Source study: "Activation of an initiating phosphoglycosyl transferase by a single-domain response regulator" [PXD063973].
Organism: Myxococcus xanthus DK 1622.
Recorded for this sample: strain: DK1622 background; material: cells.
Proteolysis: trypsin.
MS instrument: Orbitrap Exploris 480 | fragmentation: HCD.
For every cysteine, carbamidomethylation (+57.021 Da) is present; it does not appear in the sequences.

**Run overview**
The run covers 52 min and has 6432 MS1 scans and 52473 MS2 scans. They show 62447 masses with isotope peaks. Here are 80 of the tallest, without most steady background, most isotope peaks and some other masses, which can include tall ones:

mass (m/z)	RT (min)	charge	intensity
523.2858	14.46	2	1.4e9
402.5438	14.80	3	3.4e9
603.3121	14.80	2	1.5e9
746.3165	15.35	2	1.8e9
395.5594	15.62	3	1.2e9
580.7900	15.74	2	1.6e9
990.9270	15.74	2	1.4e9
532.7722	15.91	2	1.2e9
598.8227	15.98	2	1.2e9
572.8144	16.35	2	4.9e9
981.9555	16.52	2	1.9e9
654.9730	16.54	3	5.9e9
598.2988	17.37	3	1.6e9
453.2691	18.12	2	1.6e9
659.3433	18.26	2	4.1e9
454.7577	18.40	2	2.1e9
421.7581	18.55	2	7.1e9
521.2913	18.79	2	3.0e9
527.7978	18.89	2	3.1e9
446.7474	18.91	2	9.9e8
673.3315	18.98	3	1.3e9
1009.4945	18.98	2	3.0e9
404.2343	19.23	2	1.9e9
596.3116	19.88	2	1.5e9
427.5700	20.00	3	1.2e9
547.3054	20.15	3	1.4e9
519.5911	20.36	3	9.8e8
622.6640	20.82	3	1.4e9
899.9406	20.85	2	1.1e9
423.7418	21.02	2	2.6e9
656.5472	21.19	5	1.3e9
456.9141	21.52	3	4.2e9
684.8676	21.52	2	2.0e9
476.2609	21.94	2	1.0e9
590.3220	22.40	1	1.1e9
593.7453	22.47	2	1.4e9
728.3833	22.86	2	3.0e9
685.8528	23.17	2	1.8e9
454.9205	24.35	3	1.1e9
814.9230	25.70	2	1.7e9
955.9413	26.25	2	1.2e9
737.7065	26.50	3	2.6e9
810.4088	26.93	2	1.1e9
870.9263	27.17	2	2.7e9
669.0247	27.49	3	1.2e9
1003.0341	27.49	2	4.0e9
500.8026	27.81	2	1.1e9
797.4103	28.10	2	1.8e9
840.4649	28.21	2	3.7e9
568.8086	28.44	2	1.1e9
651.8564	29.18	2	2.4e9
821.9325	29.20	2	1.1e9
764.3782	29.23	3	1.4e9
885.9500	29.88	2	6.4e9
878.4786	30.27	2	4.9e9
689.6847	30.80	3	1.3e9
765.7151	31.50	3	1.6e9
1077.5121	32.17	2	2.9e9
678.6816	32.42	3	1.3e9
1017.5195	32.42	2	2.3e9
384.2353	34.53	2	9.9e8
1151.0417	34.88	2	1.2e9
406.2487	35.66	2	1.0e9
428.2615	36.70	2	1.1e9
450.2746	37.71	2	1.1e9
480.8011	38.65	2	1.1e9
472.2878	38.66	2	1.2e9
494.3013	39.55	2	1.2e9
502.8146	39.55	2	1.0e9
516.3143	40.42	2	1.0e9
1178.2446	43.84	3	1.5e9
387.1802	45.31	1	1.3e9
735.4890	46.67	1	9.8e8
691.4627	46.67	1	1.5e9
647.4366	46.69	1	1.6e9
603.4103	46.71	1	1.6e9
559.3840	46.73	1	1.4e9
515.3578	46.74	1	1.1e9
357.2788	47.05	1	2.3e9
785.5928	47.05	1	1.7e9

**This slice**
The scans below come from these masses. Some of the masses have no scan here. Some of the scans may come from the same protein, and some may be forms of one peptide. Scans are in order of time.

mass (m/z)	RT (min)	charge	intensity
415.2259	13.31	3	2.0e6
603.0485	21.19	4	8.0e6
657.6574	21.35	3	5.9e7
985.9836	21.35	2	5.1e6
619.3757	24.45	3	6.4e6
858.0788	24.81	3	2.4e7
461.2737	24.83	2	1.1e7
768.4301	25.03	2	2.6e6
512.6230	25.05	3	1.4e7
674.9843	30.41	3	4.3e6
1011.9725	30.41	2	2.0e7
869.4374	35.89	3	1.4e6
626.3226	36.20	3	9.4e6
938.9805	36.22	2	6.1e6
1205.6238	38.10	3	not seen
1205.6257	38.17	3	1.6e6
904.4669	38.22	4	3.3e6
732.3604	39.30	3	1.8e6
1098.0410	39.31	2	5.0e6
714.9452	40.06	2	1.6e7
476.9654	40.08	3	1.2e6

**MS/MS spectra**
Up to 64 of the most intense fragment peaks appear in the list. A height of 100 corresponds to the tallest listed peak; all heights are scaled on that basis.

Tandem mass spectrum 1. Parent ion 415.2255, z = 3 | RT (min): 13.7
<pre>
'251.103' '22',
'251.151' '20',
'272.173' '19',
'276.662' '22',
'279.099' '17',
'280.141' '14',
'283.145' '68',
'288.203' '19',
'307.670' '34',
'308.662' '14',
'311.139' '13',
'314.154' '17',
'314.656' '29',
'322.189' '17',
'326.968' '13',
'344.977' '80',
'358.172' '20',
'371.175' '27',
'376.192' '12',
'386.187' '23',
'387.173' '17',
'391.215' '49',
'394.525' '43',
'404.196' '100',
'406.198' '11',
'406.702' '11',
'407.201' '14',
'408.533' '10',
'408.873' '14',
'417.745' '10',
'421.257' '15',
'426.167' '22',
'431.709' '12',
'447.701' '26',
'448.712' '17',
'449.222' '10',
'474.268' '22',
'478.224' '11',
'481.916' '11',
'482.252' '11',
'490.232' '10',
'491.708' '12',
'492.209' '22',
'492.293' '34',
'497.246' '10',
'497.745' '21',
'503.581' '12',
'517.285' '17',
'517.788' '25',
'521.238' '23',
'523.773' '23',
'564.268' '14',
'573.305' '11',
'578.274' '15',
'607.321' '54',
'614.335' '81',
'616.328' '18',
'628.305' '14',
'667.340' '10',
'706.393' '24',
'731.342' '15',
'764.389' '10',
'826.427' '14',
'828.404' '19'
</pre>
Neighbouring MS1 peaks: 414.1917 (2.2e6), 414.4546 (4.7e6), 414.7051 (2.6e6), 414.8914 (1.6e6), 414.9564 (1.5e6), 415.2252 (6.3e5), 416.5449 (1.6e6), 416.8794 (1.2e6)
Proposed peptide: AHAEKVDAVFR selected as M+1
Confidence in the match: 0.90
Fragment matches:
<pre>
'251.103' '22' "none",
'251.151' '20' "none",
'272.173' '19' "none",
'276.662' '22' "none",
'279.099' '17' "none",
'280.141' '14' "b3+",
'283.145' '68' "none",
'288.203' '19' "none",
'307.670' '34' "none",
'308.662' '14' "none",
'311.139' '13' "none",
'314.154' '17' "none",
'314.656' '29' "none",
'322.189' '17' "y2+",
'326.968' '13' "none",
'344.977' '80' "none",
'358.172' '20' "none",
'371.175' '27' "none",
'376.192' '12' "b7++",
'386.187' '23' "none",
'387.173' '17' "none",
'391.215' '49' "y10+++",
'394.525' '43' "none",
'404.196' '100' "none",
'406.198' '11' "none",
'406.702' '11' "none",
'407.201' '14' "none",
'408.533' '10' "none",
'408.873' '14' "none",
'417.745' '10' "y7++",
'421.257' '15' "y3+",
'426.167' '22' "none",
'431.709' '12' "none",
'447.701' '26' "none",
'448.712' '17' "none",
'449.222' '10' "none",
'474.268' '22' "none",
'478.224' '11' "none",
'481.916' '11' "none",
'482.252' '11' "none",
'490.232' '10' "none",
'491.708' '12' "none",
'492.209' '22' "none",
'492.293' '34' "y4+",
'497.246' '10' "none",
'497.745' '21' "none",
'503.581' '12' "none",
'517.285' '17' "none",
'517.788' '25' "y9++",
'521.238' '23' "none",
'523.773' '23' "none",
'564.268' '14' "none",
'573.305' '11' "none",
'578.274' '15' "none",
'607.321' '54' "y5+",
'614.335' '81' "none",
'616.328' '18' "none",
'628.305' '14' "none",
'667.340' '10' "none",
'706.393' '24' "y6+",
'731.342' '15' "none",
'764.389' '10' "none",
'826.427' '14' "none",
'828.404' '19' "none"
</pre>

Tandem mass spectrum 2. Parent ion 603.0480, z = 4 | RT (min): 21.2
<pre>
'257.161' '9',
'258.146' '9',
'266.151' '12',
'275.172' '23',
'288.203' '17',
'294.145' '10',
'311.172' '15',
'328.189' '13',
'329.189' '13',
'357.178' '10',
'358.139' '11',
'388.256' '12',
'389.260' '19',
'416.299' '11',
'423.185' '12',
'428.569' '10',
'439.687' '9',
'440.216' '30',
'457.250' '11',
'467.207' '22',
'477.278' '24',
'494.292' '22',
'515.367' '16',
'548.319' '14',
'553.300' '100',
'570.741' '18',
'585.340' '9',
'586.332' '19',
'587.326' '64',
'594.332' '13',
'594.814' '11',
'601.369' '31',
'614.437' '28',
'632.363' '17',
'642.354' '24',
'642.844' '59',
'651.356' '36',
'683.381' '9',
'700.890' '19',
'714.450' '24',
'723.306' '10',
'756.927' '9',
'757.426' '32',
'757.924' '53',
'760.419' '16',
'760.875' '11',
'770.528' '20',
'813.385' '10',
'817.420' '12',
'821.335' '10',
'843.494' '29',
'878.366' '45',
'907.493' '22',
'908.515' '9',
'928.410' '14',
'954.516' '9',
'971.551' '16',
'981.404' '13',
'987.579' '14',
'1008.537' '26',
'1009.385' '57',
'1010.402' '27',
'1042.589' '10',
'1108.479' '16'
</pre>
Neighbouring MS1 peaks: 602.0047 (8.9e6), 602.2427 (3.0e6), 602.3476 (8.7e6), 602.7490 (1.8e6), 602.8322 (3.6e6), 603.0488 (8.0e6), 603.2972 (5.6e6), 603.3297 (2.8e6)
Proposed peptide: TFDRDADGMVQGEGCGVVVLKR
Confidence in the match: 0.90
Fragment matches:
<pre>
'257.161' '9' "none",
'258.146' '9' "none",
'266.151' '12' "none",
'275.172' '23' "none",
'288.203' '17' "none",
'294.145' '10' "none",
'311.172' '15' "none",
'328.189' '13' "none",
'329.189' '13' "none",
'357.178' '10' "none",
'358.139' '11' "none",
'388.256' '12' "none",
'389.260' '19' "none",
'416.299' '11' "y3+",
'423.185' '12' "none",
'428.569' '10' "none",
'439.687' '9' "b8++",
'440.216' '30' "none",
'457.250' '11' "none",
'467.207' '22' "none",
'477.278' '24' "none",
'494.292' '22' "y9++",
'515.367' '16' "y4+",
'548.319' '14' "none",
'553.300' '100' "none",
'570.741' '18' "none",
'585.340' '9' "none",
'586.332' '19' "none",
'587.326' '64' "y11++",
'594.332' '13' "none",
'594.814' '11' "none",
'601.369' '31' "none",
'614.437' '28' "y5+",
'632.363' '17' "none",
'642.354' '24' "y12-H2O++",
'642.844' '59' "y12-NH3++",
'651.356' '36' "y12++",
'683.381' '9' "none",
'700.890' '19' "y13++",
'714.450' '24' "none",
'723.306' '10' "none",
'756.927' '9' "none",
'757.426' '32' "none",
'757.924' '53' "none",
'760.419' '16' "none",
'760.875' '11' "none",
'770.528' '20' "y7+",
'813.385' '10' "none",
'817.420' '12' "none",
'821.335' '10' "none",
'843.494' '29' "none",
'878.366' '45' "b8+",
'907.493' '22' "none",
'908.515' '9' "none",
'928.410' '14' "none",
'954.516' '9' "none",
'971.551' '16' "none",
'981.404' '13' "none",
'987.579' '14' "y9+",
'1008.537' '26' "none",
'1009.385' '57' "none",
'1010.402' '27' "none",
'1042.589' '10' "none",
'1108.479' '16' "b10+"
</pre>
Probably mixed in: YAQELGLNVAK (2+, m/z 603.33): 601.369 (y6+), 714.450 (y7+), 843.494 (y8+), 971.551 (y9+), 1042.589 (y10+)

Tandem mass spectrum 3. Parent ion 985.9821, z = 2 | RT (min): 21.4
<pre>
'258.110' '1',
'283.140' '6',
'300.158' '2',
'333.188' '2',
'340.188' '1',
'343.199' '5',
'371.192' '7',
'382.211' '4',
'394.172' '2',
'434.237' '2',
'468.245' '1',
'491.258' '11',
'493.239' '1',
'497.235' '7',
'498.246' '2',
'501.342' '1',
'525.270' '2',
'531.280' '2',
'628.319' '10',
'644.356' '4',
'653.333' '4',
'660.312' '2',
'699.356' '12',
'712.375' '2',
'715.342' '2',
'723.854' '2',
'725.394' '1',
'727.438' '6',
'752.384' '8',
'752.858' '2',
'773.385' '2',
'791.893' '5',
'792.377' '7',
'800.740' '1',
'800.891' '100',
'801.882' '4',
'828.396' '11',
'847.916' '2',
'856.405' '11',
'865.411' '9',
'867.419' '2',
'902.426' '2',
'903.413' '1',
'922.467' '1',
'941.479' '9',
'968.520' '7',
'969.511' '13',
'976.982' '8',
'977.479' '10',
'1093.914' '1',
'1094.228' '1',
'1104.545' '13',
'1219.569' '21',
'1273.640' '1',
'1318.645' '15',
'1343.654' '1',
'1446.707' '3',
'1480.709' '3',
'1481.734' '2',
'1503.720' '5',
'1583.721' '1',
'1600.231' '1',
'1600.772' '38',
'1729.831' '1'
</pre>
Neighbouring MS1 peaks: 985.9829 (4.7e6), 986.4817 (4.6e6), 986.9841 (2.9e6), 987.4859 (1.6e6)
Proposed peptide: AGIEPGQVDYLEAHGTGTR
Confidence in the match: 0.99
Fragment matches:
<pre>
'258.110' '1' "none",
'283.140' '6' "internal PGQ",
'300.158' '2' "internal GIE",
'333.188' '2' "y3+",
'340.188' '1' "internal IEP",
'343.199' '5' "a4+",
'371.192' '7' "b4+",
'382.211' '4' "internal PGQV",
'394.172' '2' "none",
'434.237' '2' "y4+",
'468.245' '1' "b5+",
'491.258' '11' "y5+",
'493.239' '1' "none",
'497.235' '7' "internal PGQVD",
'498.246' '2' "none",
'501.342' '1' "none",
'525.270' '2' "b6+",
'531.280' '2' "none",
'628.319' '10' "y6+",
'644.356' '4' "none",
'653.333' '4' "b7+",
'660.312' '2' "none",
'699.356' '12' "y7+",
'712.375' '2' "none",
'715.342' '2' "y13-NH3++",
'723.854' '2' "y13++",
'725.394' '1' "none",
'727.438' '6' "none",
'752.384' '8' "none",
'752.858' '2' "none",
'773.385' '2' "none",
'791.893' '5' "y15-H2O++",
'792.377' '7' "y15-NH3++",
'800.740' '1' "none",
'800.891' '100' "y15++",
'801.882' '4' "none",
'828.396' '11' "y8+",
'847.916' '2' "none",
'856.405' '11' "y16-H2O++",
'865.411' '9' "y16++",
'867.419' '2' "b9+",
'902.426' '2' "none",
'903.413' '1' "none",
'922.467' '1' "none",
'941.479' '9' "y9+",
'968.520' '7' "none",
'969.511' '13' "none",
'976.982' '8' "prec-H2O++",
'977.479' '10' "prec-NH3++",
'1093.914' '1' "none",
'1094.228' '1' "none",
'1104.545' '13' "y10+",
'1219.569' '21' "y11+",
'1273.640' '1' "none",
'1318.645' '15' "y12+",
'1343.654' '1' "b13+",
'1446.707' '3' "y13+",
'1480.709' '3' "b14+",
'1481.734' '2' "none",
'1503.720' '5' "y14+",
'1583.721' '1' "none",
'1600.231' '1' "none",
'1600.772' '38' "y15+",
'1729.831' '1' "y16+"
</pre>

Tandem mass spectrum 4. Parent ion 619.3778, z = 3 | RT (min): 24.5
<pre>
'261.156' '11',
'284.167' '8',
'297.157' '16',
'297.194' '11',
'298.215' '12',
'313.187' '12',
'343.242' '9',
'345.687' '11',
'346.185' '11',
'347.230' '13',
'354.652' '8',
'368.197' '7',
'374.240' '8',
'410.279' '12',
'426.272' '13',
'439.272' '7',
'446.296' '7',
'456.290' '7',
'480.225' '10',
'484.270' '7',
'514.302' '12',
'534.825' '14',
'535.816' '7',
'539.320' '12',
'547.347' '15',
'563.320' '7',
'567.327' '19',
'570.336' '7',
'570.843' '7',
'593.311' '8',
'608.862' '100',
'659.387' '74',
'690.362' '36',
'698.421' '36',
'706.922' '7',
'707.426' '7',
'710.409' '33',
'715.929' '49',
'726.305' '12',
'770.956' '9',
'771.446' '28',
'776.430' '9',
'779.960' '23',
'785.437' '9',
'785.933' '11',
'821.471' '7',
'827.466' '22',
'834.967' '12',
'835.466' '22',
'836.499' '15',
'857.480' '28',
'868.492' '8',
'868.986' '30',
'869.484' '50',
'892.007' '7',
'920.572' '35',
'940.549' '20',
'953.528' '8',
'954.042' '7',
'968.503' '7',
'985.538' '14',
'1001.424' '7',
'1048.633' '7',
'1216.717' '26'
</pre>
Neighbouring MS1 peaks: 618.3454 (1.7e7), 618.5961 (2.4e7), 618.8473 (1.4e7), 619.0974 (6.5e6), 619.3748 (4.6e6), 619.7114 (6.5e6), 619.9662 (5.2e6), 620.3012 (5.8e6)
Proposed peptide: LALQLTPAQPVRPQPVK
Confidence in the match: 0.90
Fragment matches:
<pre>
'261.156' '11' "none",
'284.167' '8' "none",
'297.157' '16' "internal PAQ",
'297.194' '11' "none",
'298.215' '12' "b3+",
'313.187' '12' "internal ALQ",
'343.242' '9' "none",
'345.687' '11' "none",
'346.185' '11' "none",
'347.230' '13' "none",
'354.652' '8' "none",
'368.197' '7' "none",
'374.240' '8' "none",
'410.279' '12' "none",
'426.272' '13' "b4+",
'439.272' '7' "none",
'446.296' '7' "none",
'456.290' '7' "none",
'480.225' '10' "none",
'484.270' '7' "none",
'514.302' '12' "none",
'534.825' '14' "none",
'535.816' '7' "none",
'539.320' '12' "none",
'547.347' '15' "none",
'563.320' '7' "none",
'567.327' '19' "none",
'570.336' '7' "none",
'570.843' '7' "none",
'593.311' '8' "none",
'608.862' '100' "y11++",
'659.387' '74' "y12++",
'690.362' '36' "none",
'698.421' '36' "none",
'706.922' '7' "y13-H2O++",
'707.426' '7' "y6-NH3+",
'710.409' '33' "none",
'715.929' '49' "y13++",
'726.305' '12' "none",
'770.956' '9' "y14-H2O++",
'771.446' '28' "y14-NH3++",
'776.430' '9' "none",
'779.960' '23' "y14++",
'785.437' '9' "none",
'785.933' '11' "none",
'821.471' '7' "none",
'827.466' '22' "none",
'834.967' '12' "none",
'835.466' '22' "none",
'836.499' '15' "y15++",
'857.480' '28' "none",
'868.492' '8' "none",
'868.986' '30' "none",
'869.484' '50' "none",
'892.007' '7' "none",
'920.572' '35' "y8+",
'940.549' '20' "none",
'953.528' '8' "none",
'954.042' '7' "none",
'968.503' '7' "none",
'985.538' '14' "none",
'1001.424' '7' "none",
'1048.633' '7' "y9+",
'1216.717' '26' "y11+"
</pre>
Probably mixed in: KAPAAQPAPGVRPEPTVLPLSSMR (4+, m/z 618.35): 297.194 (b3+), 480.225 (y4+), 567.327 (b6+), 593.311 (y5+), 690.362 (y6+)

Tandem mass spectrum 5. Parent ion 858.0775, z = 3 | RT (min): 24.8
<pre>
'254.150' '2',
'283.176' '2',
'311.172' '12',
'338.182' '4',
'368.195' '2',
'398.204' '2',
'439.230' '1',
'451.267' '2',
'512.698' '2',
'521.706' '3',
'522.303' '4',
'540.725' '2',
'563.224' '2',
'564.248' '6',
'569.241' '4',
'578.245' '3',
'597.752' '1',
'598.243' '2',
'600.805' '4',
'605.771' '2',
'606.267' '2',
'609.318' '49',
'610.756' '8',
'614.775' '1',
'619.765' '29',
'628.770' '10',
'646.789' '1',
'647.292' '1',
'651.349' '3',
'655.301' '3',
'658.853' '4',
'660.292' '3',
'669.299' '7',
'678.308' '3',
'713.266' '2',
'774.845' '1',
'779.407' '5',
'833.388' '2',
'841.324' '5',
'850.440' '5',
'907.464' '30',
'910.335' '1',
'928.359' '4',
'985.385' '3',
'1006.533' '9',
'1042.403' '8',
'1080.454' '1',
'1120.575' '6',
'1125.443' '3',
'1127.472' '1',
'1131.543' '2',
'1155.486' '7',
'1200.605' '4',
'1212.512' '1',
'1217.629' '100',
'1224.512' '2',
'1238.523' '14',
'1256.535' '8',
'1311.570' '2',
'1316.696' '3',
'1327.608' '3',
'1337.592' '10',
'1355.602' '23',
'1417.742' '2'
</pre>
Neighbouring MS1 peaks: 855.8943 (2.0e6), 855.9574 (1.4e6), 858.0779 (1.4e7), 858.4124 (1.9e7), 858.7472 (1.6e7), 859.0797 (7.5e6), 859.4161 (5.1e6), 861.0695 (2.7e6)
Proposed peptide: GTGMNHDGASGGLTVPNVGAQEALYR
Confidence in the match: 0.99
Fragment matches:
<pre>
'254.150' '2' "none",
'283.176' '2' "none",
'311.172' '12' "internal VPN",
'338.182' '4' "y2+",
'368.195' '2' "internal PNVG",
'398.204' '2' "none",
'439.230' '1' "internal PNVGA",
'451.267' '2' "y3+",
'512.698' '2' "b12-H2O++",
'521.706' '3' "b12++",
'522.303' '4' "y4+",
'540.725' '2' "none",
'563.224' '2' "none",
'564.248' '6' "none",
'569.241' '4' "b13-H2O++",
'578.245' '3' "b13++",
'597.752' '1' "none",
'598.243' '2' "b6+",
'600.805' '4' "y11-NH3++",
'605.771' '2' "none",
'606.267' '2' "none",
'609.318' '49' "y11++",
'610.756' '8' "none",
'614.775' '1' "none",
'619.765' '29' "b14-H2O++",
'628.770' '10' "b14++",
'646.789' '1' "none",
'647.292' '1' "none",
'651.349' '3' "y5+",
'655.301' '3' "none",
'658.853' '4' "y12++",
'660.292' '3' "none",
'669.299' '7' "b15-H2O++",
'678.308' '3' "b15++",
'713.266' '2' "b7+",
'774.845' '1' "b17-H2O++",
'779.407' '5' "y6+",
'833.388' '2' "b18++",
'841.324' '5' "b9+",
'850.440' '5' "y7+",
'907.464' '30' "y8+",
'910.335' '1' "none",
'928.359' '4' "b10+",
'985.385' '3' "b11+",
'1006.533' '9' "y9+",
'1042.403' '8' "b12+",
'1080.454' '1' "none",
'1120.575' '6' "y10+",
'1125.443' '3' "none",
'1127.472' '1' "none",
'1131.543' '2' "none",
'1155.486' '7' "b13+",
'1200.605' '4' "y11-NH3+",
'1212.512' '1' "none",
'1217.629' '100' "y11+",
'1224.512' '2' "none",
'1238.523' '14' "b14-H2O+",
'1256.535' '8' "b14+",
'1311.570' '2' "none",
'1316.696' '3' "y12+",
'1327.608' '3' "a15+",
'1337.592' '10' "b15-H2O+",
'1355.602' '23' "b15+",
'1417.742' '2' "y13+"
</pre>

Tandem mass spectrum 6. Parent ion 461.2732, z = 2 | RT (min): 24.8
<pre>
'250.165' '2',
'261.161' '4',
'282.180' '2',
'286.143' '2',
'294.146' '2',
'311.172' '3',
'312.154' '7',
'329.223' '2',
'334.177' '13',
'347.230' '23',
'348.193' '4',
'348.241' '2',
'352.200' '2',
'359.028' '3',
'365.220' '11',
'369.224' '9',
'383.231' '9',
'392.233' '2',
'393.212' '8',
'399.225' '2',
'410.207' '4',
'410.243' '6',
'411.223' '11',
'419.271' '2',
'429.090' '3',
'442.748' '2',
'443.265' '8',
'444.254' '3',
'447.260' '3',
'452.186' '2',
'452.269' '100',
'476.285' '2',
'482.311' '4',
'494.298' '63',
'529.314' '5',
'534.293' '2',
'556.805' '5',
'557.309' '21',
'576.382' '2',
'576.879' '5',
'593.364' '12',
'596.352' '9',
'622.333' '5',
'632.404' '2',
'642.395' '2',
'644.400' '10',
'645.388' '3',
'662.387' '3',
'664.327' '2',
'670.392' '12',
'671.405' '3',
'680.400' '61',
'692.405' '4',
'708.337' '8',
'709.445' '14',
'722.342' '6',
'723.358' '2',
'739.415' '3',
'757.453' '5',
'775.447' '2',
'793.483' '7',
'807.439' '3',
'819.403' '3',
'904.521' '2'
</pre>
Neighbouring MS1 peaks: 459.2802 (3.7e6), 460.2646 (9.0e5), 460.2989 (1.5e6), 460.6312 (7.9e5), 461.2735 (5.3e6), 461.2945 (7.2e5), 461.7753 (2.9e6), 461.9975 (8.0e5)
Proposed peptide: QLSVFLSK
Confidence in the match: 0.99
Fragment matches:
<pre>
'250.165' '2' "none",
'261.161' '4' "internal FL",
'282.180' '2' "none",
'286.143' '2' "none",
'294.146' '2' "none",
'311.172' '3' "b3-H2O+",
'312.154' '7' "b3-NH3+",
'329.223' '2' "y3-H2O+",
'334.177' '13' "internal SVF",
'347.230' '23' "y3+",
'348.193' '4' "internal FLS",
'348.241' '2' "none",
'352.200' '2' "none",
'359.028' '3' "none",
'365.220' '11' "none",
'369.224' '9' "none",
'383.231' '9' "none",
'392.233' '2' "none",
'393.212' '8' "none",
'399.225' '2' "none",
'410.207' '4' "none",
'410.243' '6' "b4-H2O+",
'411.223' '11' "b4-NH3+",
'419.271' '2' "none",
'429.090' '3' "none",
'442.748' '2' "none",
'443.265' '8' "none",
'444.254' '3' "none",
'447.260' '3' "internal LSVF",
'452.186' '2' "none",
'452.269' '100' "prec-H2O++",
'476.285' '2' "y4-H2O+",
'482.311' '4' "none",
'494.298' '63' "y4+",
'529.314' '5' "none",
'534.293' '2' "none",
'556.805' '5' "none",
'557.309' '21' "b5-H2O+",
'576.382' '2' "none",
'576.879' '5' "none",
'593.364' '12' "y5+",
'596.352' '9' "none",
'622.333' '5' "none",
'632.404' '2' "none",
'642.395' '2' "none",
'644.400' '10' "none",
'645.388' '3' "none",
'662.387' '3' "y6-H2O+",
'664.327' '2' "none",
'670.392' '12' "b6-H2O+",
'671.405' '3' "none",
'680.400' '61' "y6+",
'692.405' '4' "none",
'708.337' '8' "none",
'709.445' '14' "none",
'722.342' '6' "none",
'723.358' '2' "none",
'739.415' '3' "none",
'757.453' '5' "none",
'775.447' '2' "none",
'793.483' '7' "y7+",
'807.439' '3' "none",
'819.403' '3' "none",
'904.521' '2' "none"
</pre>

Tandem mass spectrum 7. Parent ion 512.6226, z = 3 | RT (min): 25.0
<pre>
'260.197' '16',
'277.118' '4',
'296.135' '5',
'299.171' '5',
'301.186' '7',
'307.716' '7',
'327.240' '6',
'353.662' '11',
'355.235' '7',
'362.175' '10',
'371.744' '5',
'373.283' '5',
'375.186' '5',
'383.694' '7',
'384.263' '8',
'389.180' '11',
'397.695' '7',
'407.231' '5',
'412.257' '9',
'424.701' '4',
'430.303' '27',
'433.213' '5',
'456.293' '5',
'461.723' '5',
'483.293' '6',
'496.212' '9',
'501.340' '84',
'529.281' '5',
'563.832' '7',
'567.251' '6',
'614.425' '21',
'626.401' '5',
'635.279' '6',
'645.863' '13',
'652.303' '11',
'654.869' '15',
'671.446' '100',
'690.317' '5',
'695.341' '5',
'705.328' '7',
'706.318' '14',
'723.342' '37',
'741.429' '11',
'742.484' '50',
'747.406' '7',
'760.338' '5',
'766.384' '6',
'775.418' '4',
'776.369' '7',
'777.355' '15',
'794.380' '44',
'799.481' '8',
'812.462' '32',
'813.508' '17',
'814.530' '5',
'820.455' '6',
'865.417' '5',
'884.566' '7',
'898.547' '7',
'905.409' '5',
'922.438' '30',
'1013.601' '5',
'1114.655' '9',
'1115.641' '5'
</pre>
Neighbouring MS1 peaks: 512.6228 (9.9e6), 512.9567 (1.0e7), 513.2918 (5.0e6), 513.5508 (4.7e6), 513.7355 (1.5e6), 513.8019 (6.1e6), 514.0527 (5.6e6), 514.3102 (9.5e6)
Proposed peptide: NIGHTEAAAGIAGLIK
Confidence in the match: 0.99
Fragment matches:
<pre>
'260.197' '16' "y2+",
'277.118' '4' "none",
'296.135' '5' "internal GHT",
'299.171' '5' "internal GIAG",
'301.186' '7' "none",
'307.716' '7' "y6++",
'327.240' '6' "none",
'353.662' '11' "b7-NH3++",
'355.235' '7' "internal IAGL",
'362.175' '10' "b7++",
'371.744' '5' "y8++",
'373.283' '5' "y3+",
'375.186' '5' "none",
'383.694' '7' "none",
'384.263' '8' "none",
'389.180' '11' "b8-NH3++",
'397.695' '7' "b8++",
'407.231' '5' "none",
'412.257' '9' "none",
'424.701' '4' "b9-NH3++",
'430.303' '27' "y4+",
'433.213' '5' "b9++",
'456.293' '5' "none",
'461.723' '5' "b10++",
'483.293' '6' "none",
'496.212' '9' "none",
'501.340' '84' "y5+",
'529.281' '5' "none",
'563.832' '7' "none",
'567.251' '6' "none",
'614.425' '21' "y6+",
'626.401' '5' "none",
'635.279' '6' "b6-NH3+",
'645.863' '13' "y14-H2O++",
'652.303' '11' "b6+",
'654.869' '15' "y14++",
'671.446' '100' "y7+",
'690.317' '5' "none",
'695.341' '5' "none",
'705.328' '7' "b7-H2O+",
'706.318' '14' "b7-NH3+",
'723.342' '37' "b7+",
'741.429' '11' "none",
'742.484' '50' "y8+",
'747.406' '7' "none",
'760.338' '5' "none",
'766.384' '6' "a8+",
'775.418' '4' "none",
'776.369' '7' "b8-H2O+",
'777.355' '15' "b8-NH3+",
'794.380' '44' "b8+",
'799.481' '8' "none",
'812.462' '32' "none",
'813.508' '17' "none",
'814.530' '5' "none",
'820.455' '6' "none",
'865.417' '5' "b9+",
'884.566' '7' "none",
'898.547' '7' "none",
'905.409' '5' "b10-NH3+",
'922.438' '30' "b10+",
'1013.601' '5' "y11+",
'1114.655' '9' "y12+",
'1115.641' '5' "none"
</pre>

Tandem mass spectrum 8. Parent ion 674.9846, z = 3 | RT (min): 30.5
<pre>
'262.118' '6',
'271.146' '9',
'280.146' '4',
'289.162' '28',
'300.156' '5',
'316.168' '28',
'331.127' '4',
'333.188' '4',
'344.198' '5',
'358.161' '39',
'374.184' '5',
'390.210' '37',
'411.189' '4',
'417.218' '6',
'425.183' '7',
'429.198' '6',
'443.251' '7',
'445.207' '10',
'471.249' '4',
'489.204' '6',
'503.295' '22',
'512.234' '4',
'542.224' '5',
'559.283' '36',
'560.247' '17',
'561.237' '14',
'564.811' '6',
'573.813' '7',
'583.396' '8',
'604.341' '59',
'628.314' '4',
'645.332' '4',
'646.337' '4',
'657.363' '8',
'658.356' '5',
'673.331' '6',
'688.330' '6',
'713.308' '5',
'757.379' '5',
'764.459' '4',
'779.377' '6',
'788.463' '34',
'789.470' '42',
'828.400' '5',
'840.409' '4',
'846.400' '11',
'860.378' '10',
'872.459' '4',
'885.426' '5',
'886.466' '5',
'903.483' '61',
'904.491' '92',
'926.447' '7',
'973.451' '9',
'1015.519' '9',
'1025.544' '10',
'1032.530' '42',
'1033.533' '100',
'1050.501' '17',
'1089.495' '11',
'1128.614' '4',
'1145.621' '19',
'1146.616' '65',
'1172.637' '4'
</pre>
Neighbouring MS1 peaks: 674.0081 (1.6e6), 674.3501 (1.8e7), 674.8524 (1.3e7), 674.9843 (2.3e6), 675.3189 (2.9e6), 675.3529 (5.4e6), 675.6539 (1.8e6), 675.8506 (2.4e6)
Proposed peptide: GSGEGEPVFLFGGTEPEASR
Confidence in the match: 0.90
Fragment matches:
<pre>
'262.118' '6' "none",
'271.146' '9' "none",
'280.146' '4' "y5++",
'289.162' '28' "none",
'300.156' '5' "none",
'316.168' '28' "y3-NH3+",
'331.127' '4' "b4+",
'333.188' '4' "y3+",
'344.198' '5' "none",
'358.161' '39' "none",
'374.184' '5' "none",
'390.210' '37' "none",
'411.189' '4' "none",
'417.218' '6' "none",
'425.183' '7' "none",
'429.198' '6' "none",
'443.251' '7' "none",
'445.207' '10' "y4-NH3+",
'471.249' '4' "none",
'489.204' '6' "none",
'503.295' '22' "none",
'512.234' '4' "none",
'542.224' '5' "none",
'559.283' '36' "y5+",
'560.247' '17' "none",
'561.237' '14' "none",
'564.811' '6' "none",
'573.813' '7' "none",
'583.396' '8' "none",
'604.341' '59' "none",
'628.314' '4' "none",
'645.332' '4' "none",
'646.337' '4' "none",
'657.363' '8' "none",
'658.356' '5' "none",
'673.331' '6' "none",
'688.330' '6' "y6+",
'713.308' '5' "b8+",
'757.379' '5' "none",
'764.459' '4' "none",
'779.377' '6' "none",
'788.463' '34' "none",
'789.470' '42' "none",
'828.400' '5' "y8-H2O+",
'840.409' '4' "none",
'846.400' '11' "y8+",
'860.378' '10' "b9+",
'872.459' '4' "none",
'885.426' '5' "none",
'886.466' '5' "none",
'903.483' '61' "none",
'904.491' '92' "none",
'926.447' '7' "none",
'973.451' '9' "b10+",
'1015.519' '9' "none",
'1025.544' '10' "none",
'1032.530' '42' "none",
'1033.533' '100' "none",
'1050.501' '17' "y10+",
'1089.495' '11' "none",
'1128.614' '4' "none",
'1145.621' '19' "none",
'1146.616' '65' "none",
'1172.637' '4' "none"
</pre>
Probably mixed in: AMLEDIATLTGGR (2+, m/z 674.35): 289.162 (y3+), 390.210 (y4+), 503.295 (y5+), 604.341 (y6+), 788.463 (y8+), 1032.530 (y10+), 1145.621 (y11+)

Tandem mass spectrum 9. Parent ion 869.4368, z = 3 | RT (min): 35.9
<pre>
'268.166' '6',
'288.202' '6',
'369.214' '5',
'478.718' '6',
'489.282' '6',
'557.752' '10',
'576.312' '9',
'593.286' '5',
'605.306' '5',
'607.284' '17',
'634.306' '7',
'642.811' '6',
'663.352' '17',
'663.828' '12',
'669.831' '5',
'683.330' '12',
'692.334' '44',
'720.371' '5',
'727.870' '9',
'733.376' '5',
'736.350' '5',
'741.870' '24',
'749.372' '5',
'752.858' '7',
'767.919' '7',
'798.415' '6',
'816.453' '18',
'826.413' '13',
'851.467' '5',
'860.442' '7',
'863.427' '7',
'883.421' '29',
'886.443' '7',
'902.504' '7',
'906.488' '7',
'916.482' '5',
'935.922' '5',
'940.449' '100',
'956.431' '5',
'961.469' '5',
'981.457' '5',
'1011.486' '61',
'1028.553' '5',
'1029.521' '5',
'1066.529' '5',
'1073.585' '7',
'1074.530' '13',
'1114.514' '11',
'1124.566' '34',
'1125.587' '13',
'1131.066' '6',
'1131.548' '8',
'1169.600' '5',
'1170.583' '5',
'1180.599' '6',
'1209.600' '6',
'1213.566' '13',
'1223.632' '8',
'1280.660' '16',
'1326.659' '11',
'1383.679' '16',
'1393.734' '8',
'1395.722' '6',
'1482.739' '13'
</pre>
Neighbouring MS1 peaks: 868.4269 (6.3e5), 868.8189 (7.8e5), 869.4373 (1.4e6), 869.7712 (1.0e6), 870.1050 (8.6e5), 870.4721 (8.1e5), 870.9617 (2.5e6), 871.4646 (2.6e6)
Proposed peptide: ASRPGDDAWTGVLGVIAGGYSSGGSIR
Confidence in the match: 0.99
Fragment matches:
<pre>
'268.166' '6' "none",
'288.202' '6' "y2+",
'369.214' '5' "none",
'478.718' '6' "b9++",
'489.282' '6' "y5+",
'557.752' '10' "b11++",
'576.312' '9' "y6+",
'593.286' '5' "none",
'605.306' '5' "none",
'607.284' '17' "b12++",
'634.306' '7' "none",
'642.811' '6' "none",
'663.352' '17' "y7+",
'663.828' '12' "b13++",
'669.831' '5' "none",
'683.330' '12' "b14-H2O++",
'692.334' '44' "b14++",
'720.371' '5' "none",
'727.870' '9' "none",
'733.376' '5' "none",
'736.350' '5' "none",
'741.870' '24' "b15++",
'749.372' '5' "none",
'752.858' '7' "none",
'767.919' '7' "none",
'798.415' '6' "b16++",
'816.453' '18' "none",
'826.413' '13' "y8+",
'851.467' '5' "none",
'860.442' '7' "none",
'863.427' '7' "prec-H2O+++",
'883.421' '29' "y9+",
'886.443' '7' "none",
'902.504' '7' "none",
'906.488' '7' "none",
'916.482' '5' "none",
'935.922' '5' "none",
'940.449' '100' "y10+",
'956.431' '5' "b9+",
'961.469' '5' "none",
'981.457' '5' "none",
'1011.486' '61' "y11+",
'1028.553' '5' "none",
'1029.521' '5' "none",
'1066.529' '5' "none",
'1073.585' '7' "none",
'1074.530' '13' "none",
'1114.514' '11' "none",
'1124.566' '34' "y12+",
'1125.587' '13' "none",
'1131.066' '6' "none",
'1131.548' '8' "none",
'1169.600' '5' "none",
'1170.583' '5' "none",
'1180.599' '6' "none",
'1209.600' '6' "none",
'1213.566' '13' "b12+",
'1223.632' '8' "y13+",
'1280.660' '16' "y14+",
'1326.659' '11' "b13+",
'1383.679' '16' "b14+",
'1393.734' '8' "y15+",
'1395.722' '6' "none",
'1482.739' '13' "b15+"
</pre>

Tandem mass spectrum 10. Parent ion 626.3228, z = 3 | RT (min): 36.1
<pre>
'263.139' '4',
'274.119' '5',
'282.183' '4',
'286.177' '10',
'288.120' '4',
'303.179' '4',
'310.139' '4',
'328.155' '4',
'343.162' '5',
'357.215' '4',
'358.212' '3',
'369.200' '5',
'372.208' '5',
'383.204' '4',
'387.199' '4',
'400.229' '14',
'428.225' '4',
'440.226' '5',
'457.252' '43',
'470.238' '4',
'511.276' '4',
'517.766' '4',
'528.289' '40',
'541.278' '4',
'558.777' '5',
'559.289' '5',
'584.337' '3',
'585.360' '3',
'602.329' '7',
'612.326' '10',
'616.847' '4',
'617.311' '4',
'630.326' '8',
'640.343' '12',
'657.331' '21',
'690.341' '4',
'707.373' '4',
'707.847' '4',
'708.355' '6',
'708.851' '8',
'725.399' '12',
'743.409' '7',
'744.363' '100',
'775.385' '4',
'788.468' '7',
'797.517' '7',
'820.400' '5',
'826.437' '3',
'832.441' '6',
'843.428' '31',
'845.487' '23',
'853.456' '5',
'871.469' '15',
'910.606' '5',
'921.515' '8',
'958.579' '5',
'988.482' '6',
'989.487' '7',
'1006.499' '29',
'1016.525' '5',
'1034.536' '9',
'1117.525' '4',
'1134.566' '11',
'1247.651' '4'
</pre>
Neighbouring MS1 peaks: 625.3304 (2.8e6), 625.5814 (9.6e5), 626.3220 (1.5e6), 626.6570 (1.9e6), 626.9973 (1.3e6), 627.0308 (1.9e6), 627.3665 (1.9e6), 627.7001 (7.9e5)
Proposed peptide: TLAASWLQYVSEAGPGAR
Confidence in the match: 0.99
Fragment matches:
<pre>
'263.139' '4' "internal YV",
'274.119' '5' "internal SW",
'282.183' '4' "none",
'286.177' '10' "b3+",
'288.120' '4' "internal SEA",
'303.179' '4' "y3+",
'310.139' '4' "none",
'328.155' '4' "none",
'343.162' '5' "none",
'357.215' '4' "b4+",
'358.212' '3' "none",
'369.200' '5' "none",
'372.208' '5' "none",
'383.204' '4' "y4-NH3+",
'387.199' '4' "none",
'400.229' '14' "y4+",
'428.225' '4' "none",
'440.226' '5' "y5-NH3+",
'457.252' '43' "y5+",
'470.238' '4' "none",
'511.276' '4' "none",
'517.766' '4' "none",
'528.289' '40' "y6+",
'541.278' '4' "none",
'558.777' '5' "y11-H2O++",
'559.289' '5' "none",
'584.337' '3' "none",
'585.360' '3' "none",
'602.329' '7' "a6+",
'612.326' '10' "none",
'616.847' '4' "none",
'617.311' '4' "none",
'630.326' '8' "b6+",
'640.343' '12' "none",
'657.331' '21' "y7+",
'690.341' '4' "none",
'707.373' '4' "none",
'707.847' '4' "none",
'708.355' '6' "y13-H2O++",
'708.851' '8' "y13-NH3++",
'725.399' '12' "b7-H2O+",
'743.409' '7' "b7+",
'744.363' '100' "y8+",
'775.385' '4' "none",
'788.468' '7' "none",
'797.517' '7' "none",
'820.400' '5' "none",
'826.437' '3' "none",
'832.441' '6' "none",
'843.428' '31' "y9+",
'845.487' '23' "none",
'853.456' '5' "b8-H2O+",
'871.469' '15' "b8+",
'910.606' '5' "none",
'921.515' '8' "none",
'958.579' '5' "none",
'988.482' '6' "y10-H2O+",
'989.487' '7' "y10-H2O+ iso1",
'1006.499' '29' "y10+",
'1016.525' '5' "b9-H2O+",
'1034.536' '9' "b9+",
'1117.525' '4' "y11-NH3+",
'1134.566' '11' "y11+",
'1247.651' '4' "y12+"
</pre>
Probably mixed in: AQAQQIPLAIGGAGVLFPK (3+, m/z 627.03): 640.343 (b6+), 788.468 (y8+), 845.487 (y9+), 921.515 (b9+), 958.579 (y10+)

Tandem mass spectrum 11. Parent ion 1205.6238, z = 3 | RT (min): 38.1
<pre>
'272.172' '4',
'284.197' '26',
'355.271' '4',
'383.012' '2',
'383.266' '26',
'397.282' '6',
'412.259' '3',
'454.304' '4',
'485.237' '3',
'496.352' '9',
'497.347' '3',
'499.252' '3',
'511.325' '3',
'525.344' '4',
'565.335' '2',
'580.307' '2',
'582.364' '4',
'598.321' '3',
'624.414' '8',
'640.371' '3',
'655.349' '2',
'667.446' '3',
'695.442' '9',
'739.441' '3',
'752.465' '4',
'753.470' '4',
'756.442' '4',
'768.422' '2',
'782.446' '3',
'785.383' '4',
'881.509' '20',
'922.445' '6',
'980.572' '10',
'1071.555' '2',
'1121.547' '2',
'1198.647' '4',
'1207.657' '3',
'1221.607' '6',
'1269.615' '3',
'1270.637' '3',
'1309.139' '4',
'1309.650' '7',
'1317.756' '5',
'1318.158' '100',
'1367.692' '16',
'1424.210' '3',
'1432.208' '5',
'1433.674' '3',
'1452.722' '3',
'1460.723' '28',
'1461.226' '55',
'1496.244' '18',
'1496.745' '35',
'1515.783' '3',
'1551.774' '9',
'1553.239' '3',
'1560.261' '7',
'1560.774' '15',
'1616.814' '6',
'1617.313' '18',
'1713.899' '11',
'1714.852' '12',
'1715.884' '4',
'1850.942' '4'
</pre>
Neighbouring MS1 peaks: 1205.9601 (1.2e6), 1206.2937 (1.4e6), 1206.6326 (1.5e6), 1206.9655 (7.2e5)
Proposed peptide: AVLVLQAGEVPPSINFEHPTPEFAWEGSGLAVPR
Confidence in the match: 0.90
Fragment matches:
<pre>
'272.172' '4' "y2+",
'284.197' '26' "b3+",
'355.271' '4' "a4+",
'383.012' '2' "none",
'383.266' '26' "b4+",
'397.282' '6' "none",
'412.259' '3' "internal VLQA",
'454.304' '4' "internal LVLQ",
'485.237' '3' "none",
'496.352' '9' "b5+",
'497.347' '3' "none",
'499.252' '3' "none",
'511.325' '3' "none",
'525.344' '4' "none",
'565.335' '2' "none",
'580.307' '2' "none",
'582.364' '4' "none",
'598.321' '3' "none",
'624.414' '8' "b6+",
'640.371' '3' "none",
'655.349' '2' "none",
'667.446' '3' "none",
'695.442' '9' "b7+",
'739.441' '3' "none",
'752.465' '4' "b8+",
'753.470' '4' "none",
'756.442' '4' "y8+",
'768.422' '2' "none",
'782.446' '3' "none",
'785.383' '4' "none",
'881.509' '20' "b9+",
'922.445' '6' "none",
'980.572' '10' "b10+",
'1071.555' '2' "y10+",
'1121.547' '2' "none",
'1198.647' '4' "none",
'1207.657' '3' "none",
'1221.607' '6' "none",
'1269.615' '3' "y23++",
'1270.637' '3' "none",
'1309.139' '4' "y24-H2O++",
'1309.650' '7' "y24-NH3++",
'1317.756' '5' "none",
'1318.158' '100' "y24++",
'1367.692' '16' "y25++",
'1424.210' '3' "none",
'1432.208' '5' "y26++",
'1433.674' '3' "none",
'1452.722' '3' "none",
'1460.723' '28' "y27++",
'1461.226' '55' "y27++ iso1",
'1496.244' '18' "y28++",
'1496.745' '35' "y28++ iso1",
'1515.783' '3' "y14+",
'1551.774' '9' "y29-NH3++",
'1553.239' '3' "none",
'1560.261' '7' "y29++",
'1560.774' '15' "y29++ iso1",
'1616.814' '6' "y15+",
'1617.313' '18' "none",
'1713.899' '11' "y32-H2O++",
'1714.852' '12' "none",
'1715.884' '4' "none",
'1850.942' '4' "y17+"
</pre>

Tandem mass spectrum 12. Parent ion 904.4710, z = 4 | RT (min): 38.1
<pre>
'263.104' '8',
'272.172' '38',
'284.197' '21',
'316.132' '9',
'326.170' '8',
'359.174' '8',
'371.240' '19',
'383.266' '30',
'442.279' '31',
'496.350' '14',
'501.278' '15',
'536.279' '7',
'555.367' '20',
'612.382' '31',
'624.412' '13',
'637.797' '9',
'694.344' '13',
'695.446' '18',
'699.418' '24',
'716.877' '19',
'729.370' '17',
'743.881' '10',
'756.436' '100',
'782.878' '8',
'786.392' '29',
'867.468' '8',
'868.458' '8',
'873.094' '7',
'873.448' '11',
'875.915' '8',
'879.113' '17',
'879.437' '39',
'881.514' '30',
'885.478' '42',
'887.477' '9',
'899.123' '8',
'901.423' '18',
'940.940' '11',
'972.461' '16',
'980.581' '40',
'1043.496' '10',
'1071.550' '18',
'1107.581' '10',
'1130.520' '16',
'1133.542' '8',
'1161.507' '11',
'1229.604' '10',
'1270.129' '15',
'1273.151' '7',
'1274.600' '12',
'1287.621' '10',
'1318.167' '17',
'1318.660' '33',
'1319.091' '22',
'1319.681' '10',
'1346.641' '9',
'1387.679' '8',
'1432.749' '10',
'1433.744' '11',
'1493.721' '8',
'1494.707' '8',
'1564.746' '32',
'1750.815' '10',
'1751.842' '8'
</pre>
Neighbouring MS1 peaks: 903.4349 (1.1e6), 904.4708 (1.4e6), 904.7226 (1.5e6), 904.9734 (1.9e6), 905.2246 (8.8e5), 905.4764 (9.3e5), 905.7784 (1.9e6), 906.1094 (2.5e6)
The same neutral mass as scan 11, at another charge and at about the same time. Shared peaks include scan 11's b6+, b7+, b9+, b10+, y2+, y8+, y10+ and y24++.
Proposed peptide: AVLVLQAGEVPPSINFEHPTPEFAWEGSGLAVPR
Confidence in the match: 0.90
Fragment matches:
<pre>
'263.104' '8' "none",
'272.172' '38' "y2+",
'284.197' '21' "b3+",
'316.132' '9' "internal WE",
'326.170' '8' "internal EVP",
'359.174' '8' "none",
'371.240' '19' "y3+",
'383.266' '30' "b4+",
'442.279' '31' "y4+",
'496.350' '14' "b5+",
'501.278' '15' "none",
'536.279' '7' "y10++",
'555.367' '20' "y5+",
'612.382' '31' "y6+",
'624.412' '13' "b6+",
'637.797' '9' "none",
'694.344' '13' "none",
'695.446' '18' "b7+",
'699.418' '24' "y7+",
'716.877' '19' "none",
'729.370' '17' "none",
'743.881' '10' "none",
'756.436' '100' "y8+",
'782.878' '8' "none",
'786.392' '29' "none",
'867.468' '8' "y9-H2O+",
'868.458' '8' "y9-NH3+",
'873.094' '7' "none",
'873.448' '11' "none",
'875.915' '8' "none",
'879.113' '17' "y24+++",
'879.437' '39' "none",
'881.514' '30' "b9+",
'885.478' '42' "y9+",
'887.477' '9' "none",
'899.123' '8' "none",
'901.423' '18' "none",
'940.940' '11' "none",
'972.461' '16' "none",
'980.581' '40' "b10+",
'1043.496' '10' "none",
'1071.550' '18' "y10+",
'1107.581' '10' "none",
'1130.520' '16' "none",
'1133.542' '8' "none",
'1161.507' '11' "none",
'1229.604' '10' "none",
'1270.129' '15' "none",
'1273.151' '7' "none",
'1274.600' '12' "none",
'1287.621' '10' "none",
'1318.167' '17' "y24++",
'1318.660' '33' "y24++ iso1",
'1319.091' '22' "none",
'1319.681' '10' "none",
'1346.641' '9' "none",
'1387.679' '8' "none",
'1432.749' '10' "none",
'1433.744' '11' "none",
'1493.721' '8' "b28-NH3++",
'1494.707' '8' "none",
'1564.746' '32' "none",
'1750.815' '10' "none",
'1751.842' '8' "none"
</pre>

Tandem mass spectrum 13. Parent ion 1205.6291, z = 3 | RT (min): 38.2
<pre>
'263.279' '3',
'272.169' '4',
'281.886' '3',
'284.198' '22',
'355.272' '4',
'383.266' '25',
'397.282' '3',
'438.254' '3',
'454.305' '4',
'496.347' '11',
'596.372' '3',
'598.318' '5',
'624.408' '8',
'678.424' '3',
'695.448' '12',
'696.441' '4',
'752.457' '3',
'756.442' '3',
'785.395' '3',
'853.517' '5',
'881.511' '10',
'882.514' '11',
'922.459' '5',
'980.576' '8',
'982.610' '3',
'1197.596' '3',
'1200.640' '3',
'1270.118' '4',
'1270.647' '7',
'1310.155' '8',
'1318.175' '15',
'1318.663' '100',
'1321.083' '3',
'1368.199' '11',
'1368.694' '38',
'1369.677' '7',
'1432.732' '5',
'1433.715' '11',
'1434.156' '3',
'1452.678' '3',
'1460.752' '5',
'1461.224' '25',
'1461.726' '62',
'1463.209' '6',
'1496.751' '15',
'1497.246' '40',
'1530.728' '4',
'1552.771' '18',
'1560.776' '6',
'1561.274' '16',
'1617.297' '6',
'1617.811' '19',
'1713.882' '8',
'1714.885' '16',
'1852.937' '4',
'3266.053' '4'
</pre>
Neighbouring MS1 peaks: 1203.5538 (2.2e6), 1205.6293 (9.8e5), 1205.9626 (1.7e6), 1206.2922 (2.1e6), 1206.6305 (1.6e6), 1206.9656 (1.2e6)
Same neutral mass as scan 12, at another charge and at about the same time. The peaks in common include scan 12's b5+, b6+, b7+, b9+, b10+, y2+, y8+ and y24++.
Proposed peptide: AVLVLQAGEVPPSINFEHPTPEFAWEGSGLAVPR
Confidence in the match: 0.90
Fragment matches:
<pre>
'263.279' '3' "none",
'272.169' '4' "y2+",
'281.886' '3' "none",
'284.198' '22' "b3+",
'355.272' '4' "a4+",
'383.266' '25' "b4+",
'397.282' '3' "none",
'438.254' '3' "none",
'454.305' '4' "internal LVLQ",
'496.347' '11' "b5+",
'596.372' '3' "none",
'598.318' '5' "none",
'624.408' '8' "b6+",
'678.424' '3' "b7-NH3+",
'695.448' '12' "b7+",
'696.441' '4' "none",
'752.457' '3' "b8+",
'756.442' '3' "y8+",
'785.395' '3' "none",
'853.517' '5' "a9+",
'881.511' '10' "b9+",
'882.514' '11' "b9+ iso1",
'922.459' '5' "none",
'980.576' '8' "b10+",
'982.610' '3' "none",
'1197.596' '3' "none",
'1200.640' '3' "none",
'1270.118' '4' "none",
'1270.647' '7' "none",
'1310.155' '8' "none",
'1318.175' '15' "y24++",
'1318.663' '100' "none",
'1321.083' '3' "none",
'1368.199' '11' "none",
'1368.694' '38' "none",
'1369.677' '7' "none",
'1432.732' '5' "none",
'1433.715' '11' "none",
'1434.156' '3' "none",
'1452.678' '3' "none",
'1460.752' '5' "none",
'1461.224' '25' "none",
'1461.726' '62' "none",
'1463.209' '6' "none",
'1496.751' '15' "none",
'1497.246' '40' "none",
'1530.728' '4' "none",
'1552.771' '18' "none",
'1560.776' '6' "none",
'1561.274' '16' "none",
'1617.297' '6' "none",
'1617.811' '19' "none",
'1713.882' '8' "y16+",
'1714.885' '16' "y16+ iso1",
'1852.937' '4' "none",
'3266.053' '4' "none"
</pre>

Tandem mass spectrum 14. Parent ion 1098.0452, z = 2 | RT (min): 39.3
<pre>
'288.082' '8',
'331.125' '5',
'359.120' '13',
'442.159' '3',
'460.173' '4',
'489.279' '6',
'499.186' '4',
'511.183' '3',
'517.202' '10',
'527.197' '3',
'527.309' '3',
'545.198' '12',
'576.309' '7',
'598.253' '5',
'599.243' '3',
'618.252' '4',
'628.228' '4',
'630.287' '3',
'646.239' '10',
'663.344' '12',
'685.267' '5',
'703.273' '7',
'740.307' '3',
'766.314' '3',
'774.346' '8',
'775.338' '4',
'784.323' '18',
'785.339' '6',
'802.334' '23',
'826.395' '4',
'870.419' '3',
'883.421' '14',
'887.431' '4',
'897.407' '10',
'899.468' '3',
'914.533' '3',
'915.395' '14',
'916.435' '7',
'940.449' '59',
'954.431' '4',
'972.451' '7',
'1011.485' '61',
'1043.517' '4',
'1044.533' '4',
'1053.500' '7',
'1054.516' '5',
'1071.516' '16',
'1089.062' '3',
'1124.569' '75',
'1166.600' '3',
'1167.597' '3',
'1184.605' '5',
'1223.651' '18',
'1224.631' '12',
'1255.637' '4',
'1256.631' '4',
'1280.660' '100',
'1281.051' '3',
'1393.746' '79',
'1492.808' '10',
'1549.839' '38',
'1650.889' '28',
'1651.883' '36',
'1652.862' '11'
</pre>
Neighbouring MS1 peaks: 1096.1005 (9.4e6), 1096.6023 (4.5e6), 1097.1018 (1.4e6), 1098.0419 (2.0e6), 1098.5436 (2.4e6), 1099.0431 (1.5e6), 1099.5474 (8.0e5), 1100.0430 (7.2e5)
Relative to scan 9, the neutral mass is about 411.21 Da lighter. Recurring here: scan 9's y8+, y9+, y10+, y11+, y12+, y13+, y14+ and y15+. Shifted by that mass: scan 9's b12+ to 802.334 (b8+ here), b14+ to 972.451 (b10+ here), b15+ to 1071.516 (b11+ here).
Proposed peptide: GDDAWTGVLGVIAGGYSSGGSIR
Confidence in the match: 0.99
Fragment matches:
<pre>
'288.082' '8' "b3+",
'331.125' '5' "a4+",
'359.120' '13' "b4+",
'442.159' '3' "none",
'460.173' '4' "none",
'489.279' '6' "y5+",
'499.186' '4' "none",
'511.183' '3' "none",
'517.202' '10' "a5+",
'527.197' '3' "b5-H2O+",
'527.309' '3' "none",
'545.198' '12' "b5+",
'576.309' '7' "y6+",
'598.253' '5' "none",
'599.243' '3' "none",
'618.252' '4' "a6+",
'628.228' '4' "b6-H2O+",
'630.287' '3' "none",
'646.239' '10' "b6+",
'663.344' '12' "y7+",
'685.267' '5' "b7-H2O+",
'703.273' '7' "b7+",
'740.307' '3' "none",
'766.314' '3' "none",
'774.346' '8' "a8+",
'775.338' '4' "none",
'784.323' '18' "b8-H2O+",
'785.339' '6' "none",
'802.334' '23' "b8+",
'826.395' '4' "y8+",
'870.419' '3' "none",
'883.421' '14' "y9+",
'887.431' '4' "none",
'897.407' '10' "b9-H2O+",
'899.468' '3' "none",
'914.533' '3' "none",
'915.395' '14' "none",
'916.435' '7' "none",
'940.449' '59' "y10+",
'954.431' '4' "b10-H2O+",
'972.451' '7' "b10+",
'1011.485' '61' "y11+",
'1043.517' '4' "a11+",
'1044.533' '4' "none",
'1053.500' '7' "b11-H2O+",
'1054.516' '5' "none",
'1071.516' '16' "b11+",
'1089.062' '3' "none",
'1124.569' '75' "y12+",
'1166.600' '3' "b12-H2O+",
'1167.597' '3' "b12-H2O+ iso1",
'1184.605' '5' "b12+",
'1223.651' '18' "y13+",
'1224.631' '12' "none",
'1255.637' '4' "b13+",
'1256.631' '4' "b13+ iso1",
'1280.660' '100' "y14+",
'1281.051' '3' "none",
'1393.746' '79' "y15+",
'1492.808' '10' "y16+",
'1549.839' '38' "y17+",
'1650.889' '28' "y18+",
'1651.883' '36' "y18+ iso1",
'1652.862' '11' "none"
</pre>

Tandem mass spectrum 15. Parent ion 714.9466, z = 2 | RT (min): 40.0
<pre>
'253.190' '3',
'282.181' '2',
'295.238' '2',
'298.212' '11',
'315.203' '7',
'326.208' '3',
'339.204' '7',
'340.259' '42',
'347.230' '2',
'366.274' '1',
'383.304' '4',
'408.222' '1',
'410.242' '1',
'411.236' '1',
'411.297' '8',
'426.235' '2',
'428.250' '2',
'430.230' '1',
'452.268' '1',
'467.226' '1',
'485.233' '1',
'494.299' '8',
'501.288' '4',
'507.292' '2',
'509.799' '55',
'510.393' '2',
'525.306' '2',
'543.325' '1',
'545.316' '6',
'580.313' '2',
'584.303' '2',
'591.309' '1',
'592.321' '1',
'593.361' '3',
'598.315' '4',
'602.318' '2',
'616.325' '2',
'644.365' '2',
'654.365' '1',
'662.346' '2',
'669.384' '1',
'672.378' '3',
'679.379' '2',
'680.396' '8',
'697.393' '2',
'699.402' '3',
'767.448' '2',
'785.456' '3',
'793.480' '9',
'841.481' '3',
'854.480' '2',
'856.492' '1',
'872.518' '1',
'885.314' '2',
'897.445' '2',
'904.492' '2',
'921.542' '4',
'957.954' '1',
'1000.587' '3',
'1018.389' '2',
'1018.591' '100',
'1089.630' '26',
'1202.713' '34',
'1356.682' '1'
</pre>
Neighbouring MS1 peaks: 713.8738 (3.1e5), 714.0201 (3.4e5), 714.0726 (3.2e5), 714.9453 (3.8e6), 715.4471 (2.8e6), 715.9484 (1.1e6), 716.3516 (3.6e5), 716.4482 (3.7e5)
Relative to scan 6, the neutral mass is about 507.35 Da heavier. Shared peaks include that scan's y3+, y4+, y5+, y6+ and y7+.
Proposed peptide: LILAPQLSVFLSK
Confidence in the match: 0.99
Fragment matches:
<pre>
'253.190' '3' "none",
'282.181' '2' "internal LAP",
'295.238' '2' "none",
'298.212' '11' "internal ILA",
'315.203' '7' "none",
'326.208' '3' "none",
'339.204' '7' "internal PQL",
'340.259' '42' "b3+",
'347.230' '2' "y3+",
'366.274' '1' "none",
'383.304' '4' "a4+",
'408.222' '1' "none",
'410.242' '1' "internal LAPQ",
'411.236' '1' "none",
'411.297' '8' "b4+",
'426.235' '2' "internal PQLS",
'428.250' '2' "internal QLSV",
'430.230' '1' "none",
'452.268' '1' "y8-H2O++",
'467.226' '1' "none",
'485.233' '1' "none",
'494.299' '8' "y4+",
'501.288' '4' "y9-NH3++",
'507.292' '2' "none",
'509.799' '55' "y9++",
'510.393' '2' "none",
'525.306' '2' "internal PQLSV",
'543.325' '1' "none",
'545.316' '6' "y10++",
'580.313' '2' "none",
'584.303' '2' "none",
'591.309' '1' "none",
'592.321' '1' "none",
'593.361' '3' "y5+",
'598.315' '4' "none",
'602.318' '2' "none",
'616.325' '2' "none",
'644.365' '2' "none",
'654.365' '1' "none",
'662.346' '2' "none",
'669.384' '1' "none",
'672.378' '3' "none",
'679.379' '2' "none",
'680.396' '8' "y6+",
'697.393' '2' "none",
'699.402' '3' "none",
'767.448' '2' "none",
'785.456' '3' "none",
'793.480' '9' "y7+",
'841.481' '3' "none",
'854.480' '2' "none",
'856.492' '1' "none",
'872.518' '1' "none",
'885.314' '2' "none",
'897.445' '2' "none",
'904.492' '2' "none",
'921.542' '4' "y8+",
'957.954' '1' "none",
'1000.587' '3' "y9-H2O+",
'1018.389' '2' "none",
'1018.591' '100' "y9+",
'1089.630' '26' "y10+",
'1202.713' '34' "y11+",
'1356.682' '1' "none"
</pre>

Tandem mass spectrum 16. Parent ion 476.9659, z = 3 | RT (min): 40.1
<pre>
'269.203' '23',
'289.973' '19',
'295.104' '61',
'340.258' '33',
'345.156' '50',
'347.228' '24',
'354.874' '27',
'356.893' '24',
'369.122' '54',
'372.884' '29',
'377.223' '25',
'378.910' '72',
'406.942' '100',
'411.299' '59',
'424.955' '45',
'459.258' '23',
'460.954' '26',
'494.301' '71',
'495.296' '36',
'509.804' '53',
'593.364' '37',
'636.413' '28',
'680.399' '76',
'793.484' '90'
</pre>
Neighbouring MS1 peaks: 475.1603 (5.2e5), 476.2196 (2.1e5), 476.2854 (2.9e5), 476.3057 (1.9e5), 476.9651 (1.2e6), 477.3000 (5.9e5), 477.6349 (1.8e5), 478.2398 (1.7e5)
Same neutral mass as scan 15, at another charge and at about the same time. The peaks in common include that scan's b3+, b4+, y3+, y4+, y5+, y6+, y7+ and y9++.
Proposed peptide: LILAPQLSVFLSK
Confidence in the match: 0.99
Fragment matches:
<pre>
'269.203' '23' "none",
'289.973' '19' "none",
'295.104' '61' "none",
'340.258' '33' "b3+",
'345.156' '50' "none",
'347.228' '24' "y3+",
'354.874' '27' "none",
'356.893' '24' "none",
'369.122' '54' "none",
'372.884' '29' "none",
'377.223' '25' "none",
'378.910' '72' "none",
'406.942' '100' "none",
'411.299' '59' "b4+",
'424.955' '45' "none",
'459.258' '23' "none",
'460.954' '26' "none",
'494.301' '71' "y4+",
'495.296' '36' "none",
'509.804' '53' "y9++",
'593.364' '37' "y5+",
'636.413' '28' "b6+",
'680.399' '76' "y6+",
'793.484' '90' "y7+"
</pre>

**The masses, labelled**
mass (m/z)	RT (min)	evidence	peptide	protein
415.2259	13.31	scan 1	AHAEKVDAVFR selected as M+1	Polyketide synthase type I (Q1D4E8)
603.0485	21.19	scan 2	TFDRDADGMVQGEGCGVVVLKR	Polyketide synthase type I (Q1D4E8)
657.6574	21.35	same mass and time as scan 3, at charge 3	AGIEPGQVDYLEAHGTGTR	Polyketide synthase type I (Q1D4E8)
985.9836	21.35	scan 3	AGIEPGQVDYLEAHGTGTR	Polyketide synthase type I (Q1D4E8)
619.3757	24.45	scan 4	LALQLTPAQPVRPQPVK	Polyketide synthase type I (Q1D4E8)
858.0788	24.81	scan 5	GTGMNHDGASGGLTVPNVGAQEALYR	Polyketide synthase type I (Q1D4E8)
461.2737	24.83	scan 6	QLSVFLSK	Polyketide synthase type I (Q1D4E8)
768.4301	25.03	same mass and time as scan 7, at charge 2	NIGHTEAAAGIAGLIK	Polyketide synthase type I (Q1D4E8)
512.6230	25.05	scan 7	NIGHTEAAAGIAGLIK	Polyketide synthase type I (Q1D4E8)
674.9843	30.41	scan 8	GSGEGEPVFLFGGTEPEASR	Polyketide synthase type I (Q1D4E8)
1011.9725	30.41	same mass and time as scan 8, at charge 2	GSGEGEPVFLFGGTEPEASR	Polyketide synthase type I (Q1D4E8)
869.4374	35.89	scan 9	ASRPGDDAWTGVLGVIAGGYSSGGSIR	Polyketide synthase type I (Q1D4E8)
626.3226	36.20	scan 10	TLAASWLQYVSEAGPGAR	Polyketide synthase type I (Q1D4E8)
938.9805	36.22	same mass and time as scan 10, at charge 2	TLAASWLQYVSEAGPGAR	Polyketide synthase type I (Q1D4E8)
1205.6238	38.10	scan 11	AVLVLQAGEVPPSINFEHPTPEFAWEGSGLAVPR	Polyketide synthase type I (Q1D4E8)
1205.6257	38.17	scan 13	AVLVLQAGEVPPSINFEHPTPEFAWEGSGLAVPR	Polyketide synthase type I (Q1D4E8)
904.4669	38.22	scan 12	AVLVLQAGEVPPSINFEHPTPEFAWEGSGLAVPR	Polyketide synthase type I (Q1D4E8)
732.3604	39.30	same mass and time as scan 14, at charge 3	GDDAWTGVLGVIAGGYSSGGSIR	Polyketide synthase type I (Q1D4E8)
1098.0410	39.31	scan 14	GDDAWTGVLGVIAGGYSSGGSIR	Polyketide synthase type I (Q1D4E8)
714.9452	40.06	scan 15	LILAPQLSVFLSK	Polyketide synthase type I (Q1D4E8)
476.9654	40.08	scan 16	LILAPQLSVFLSK	Polyketide synthase type I (Q1D4E8)

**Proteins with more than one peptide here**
- Scans 1, 2, 3, 4, 5, 6, 7, 8, 9, 10, 11, 12, 13, 14, 15 and 16: 13 peptides of Polyketide synthase type I (MXAN_4300, Q1D4E8). These scans cover residues 238-250, 262-283, 300-325, 331-349, 381-430, 490-507, 555-574, 587-597, 668-684 and 761-787 of its 1422 residues.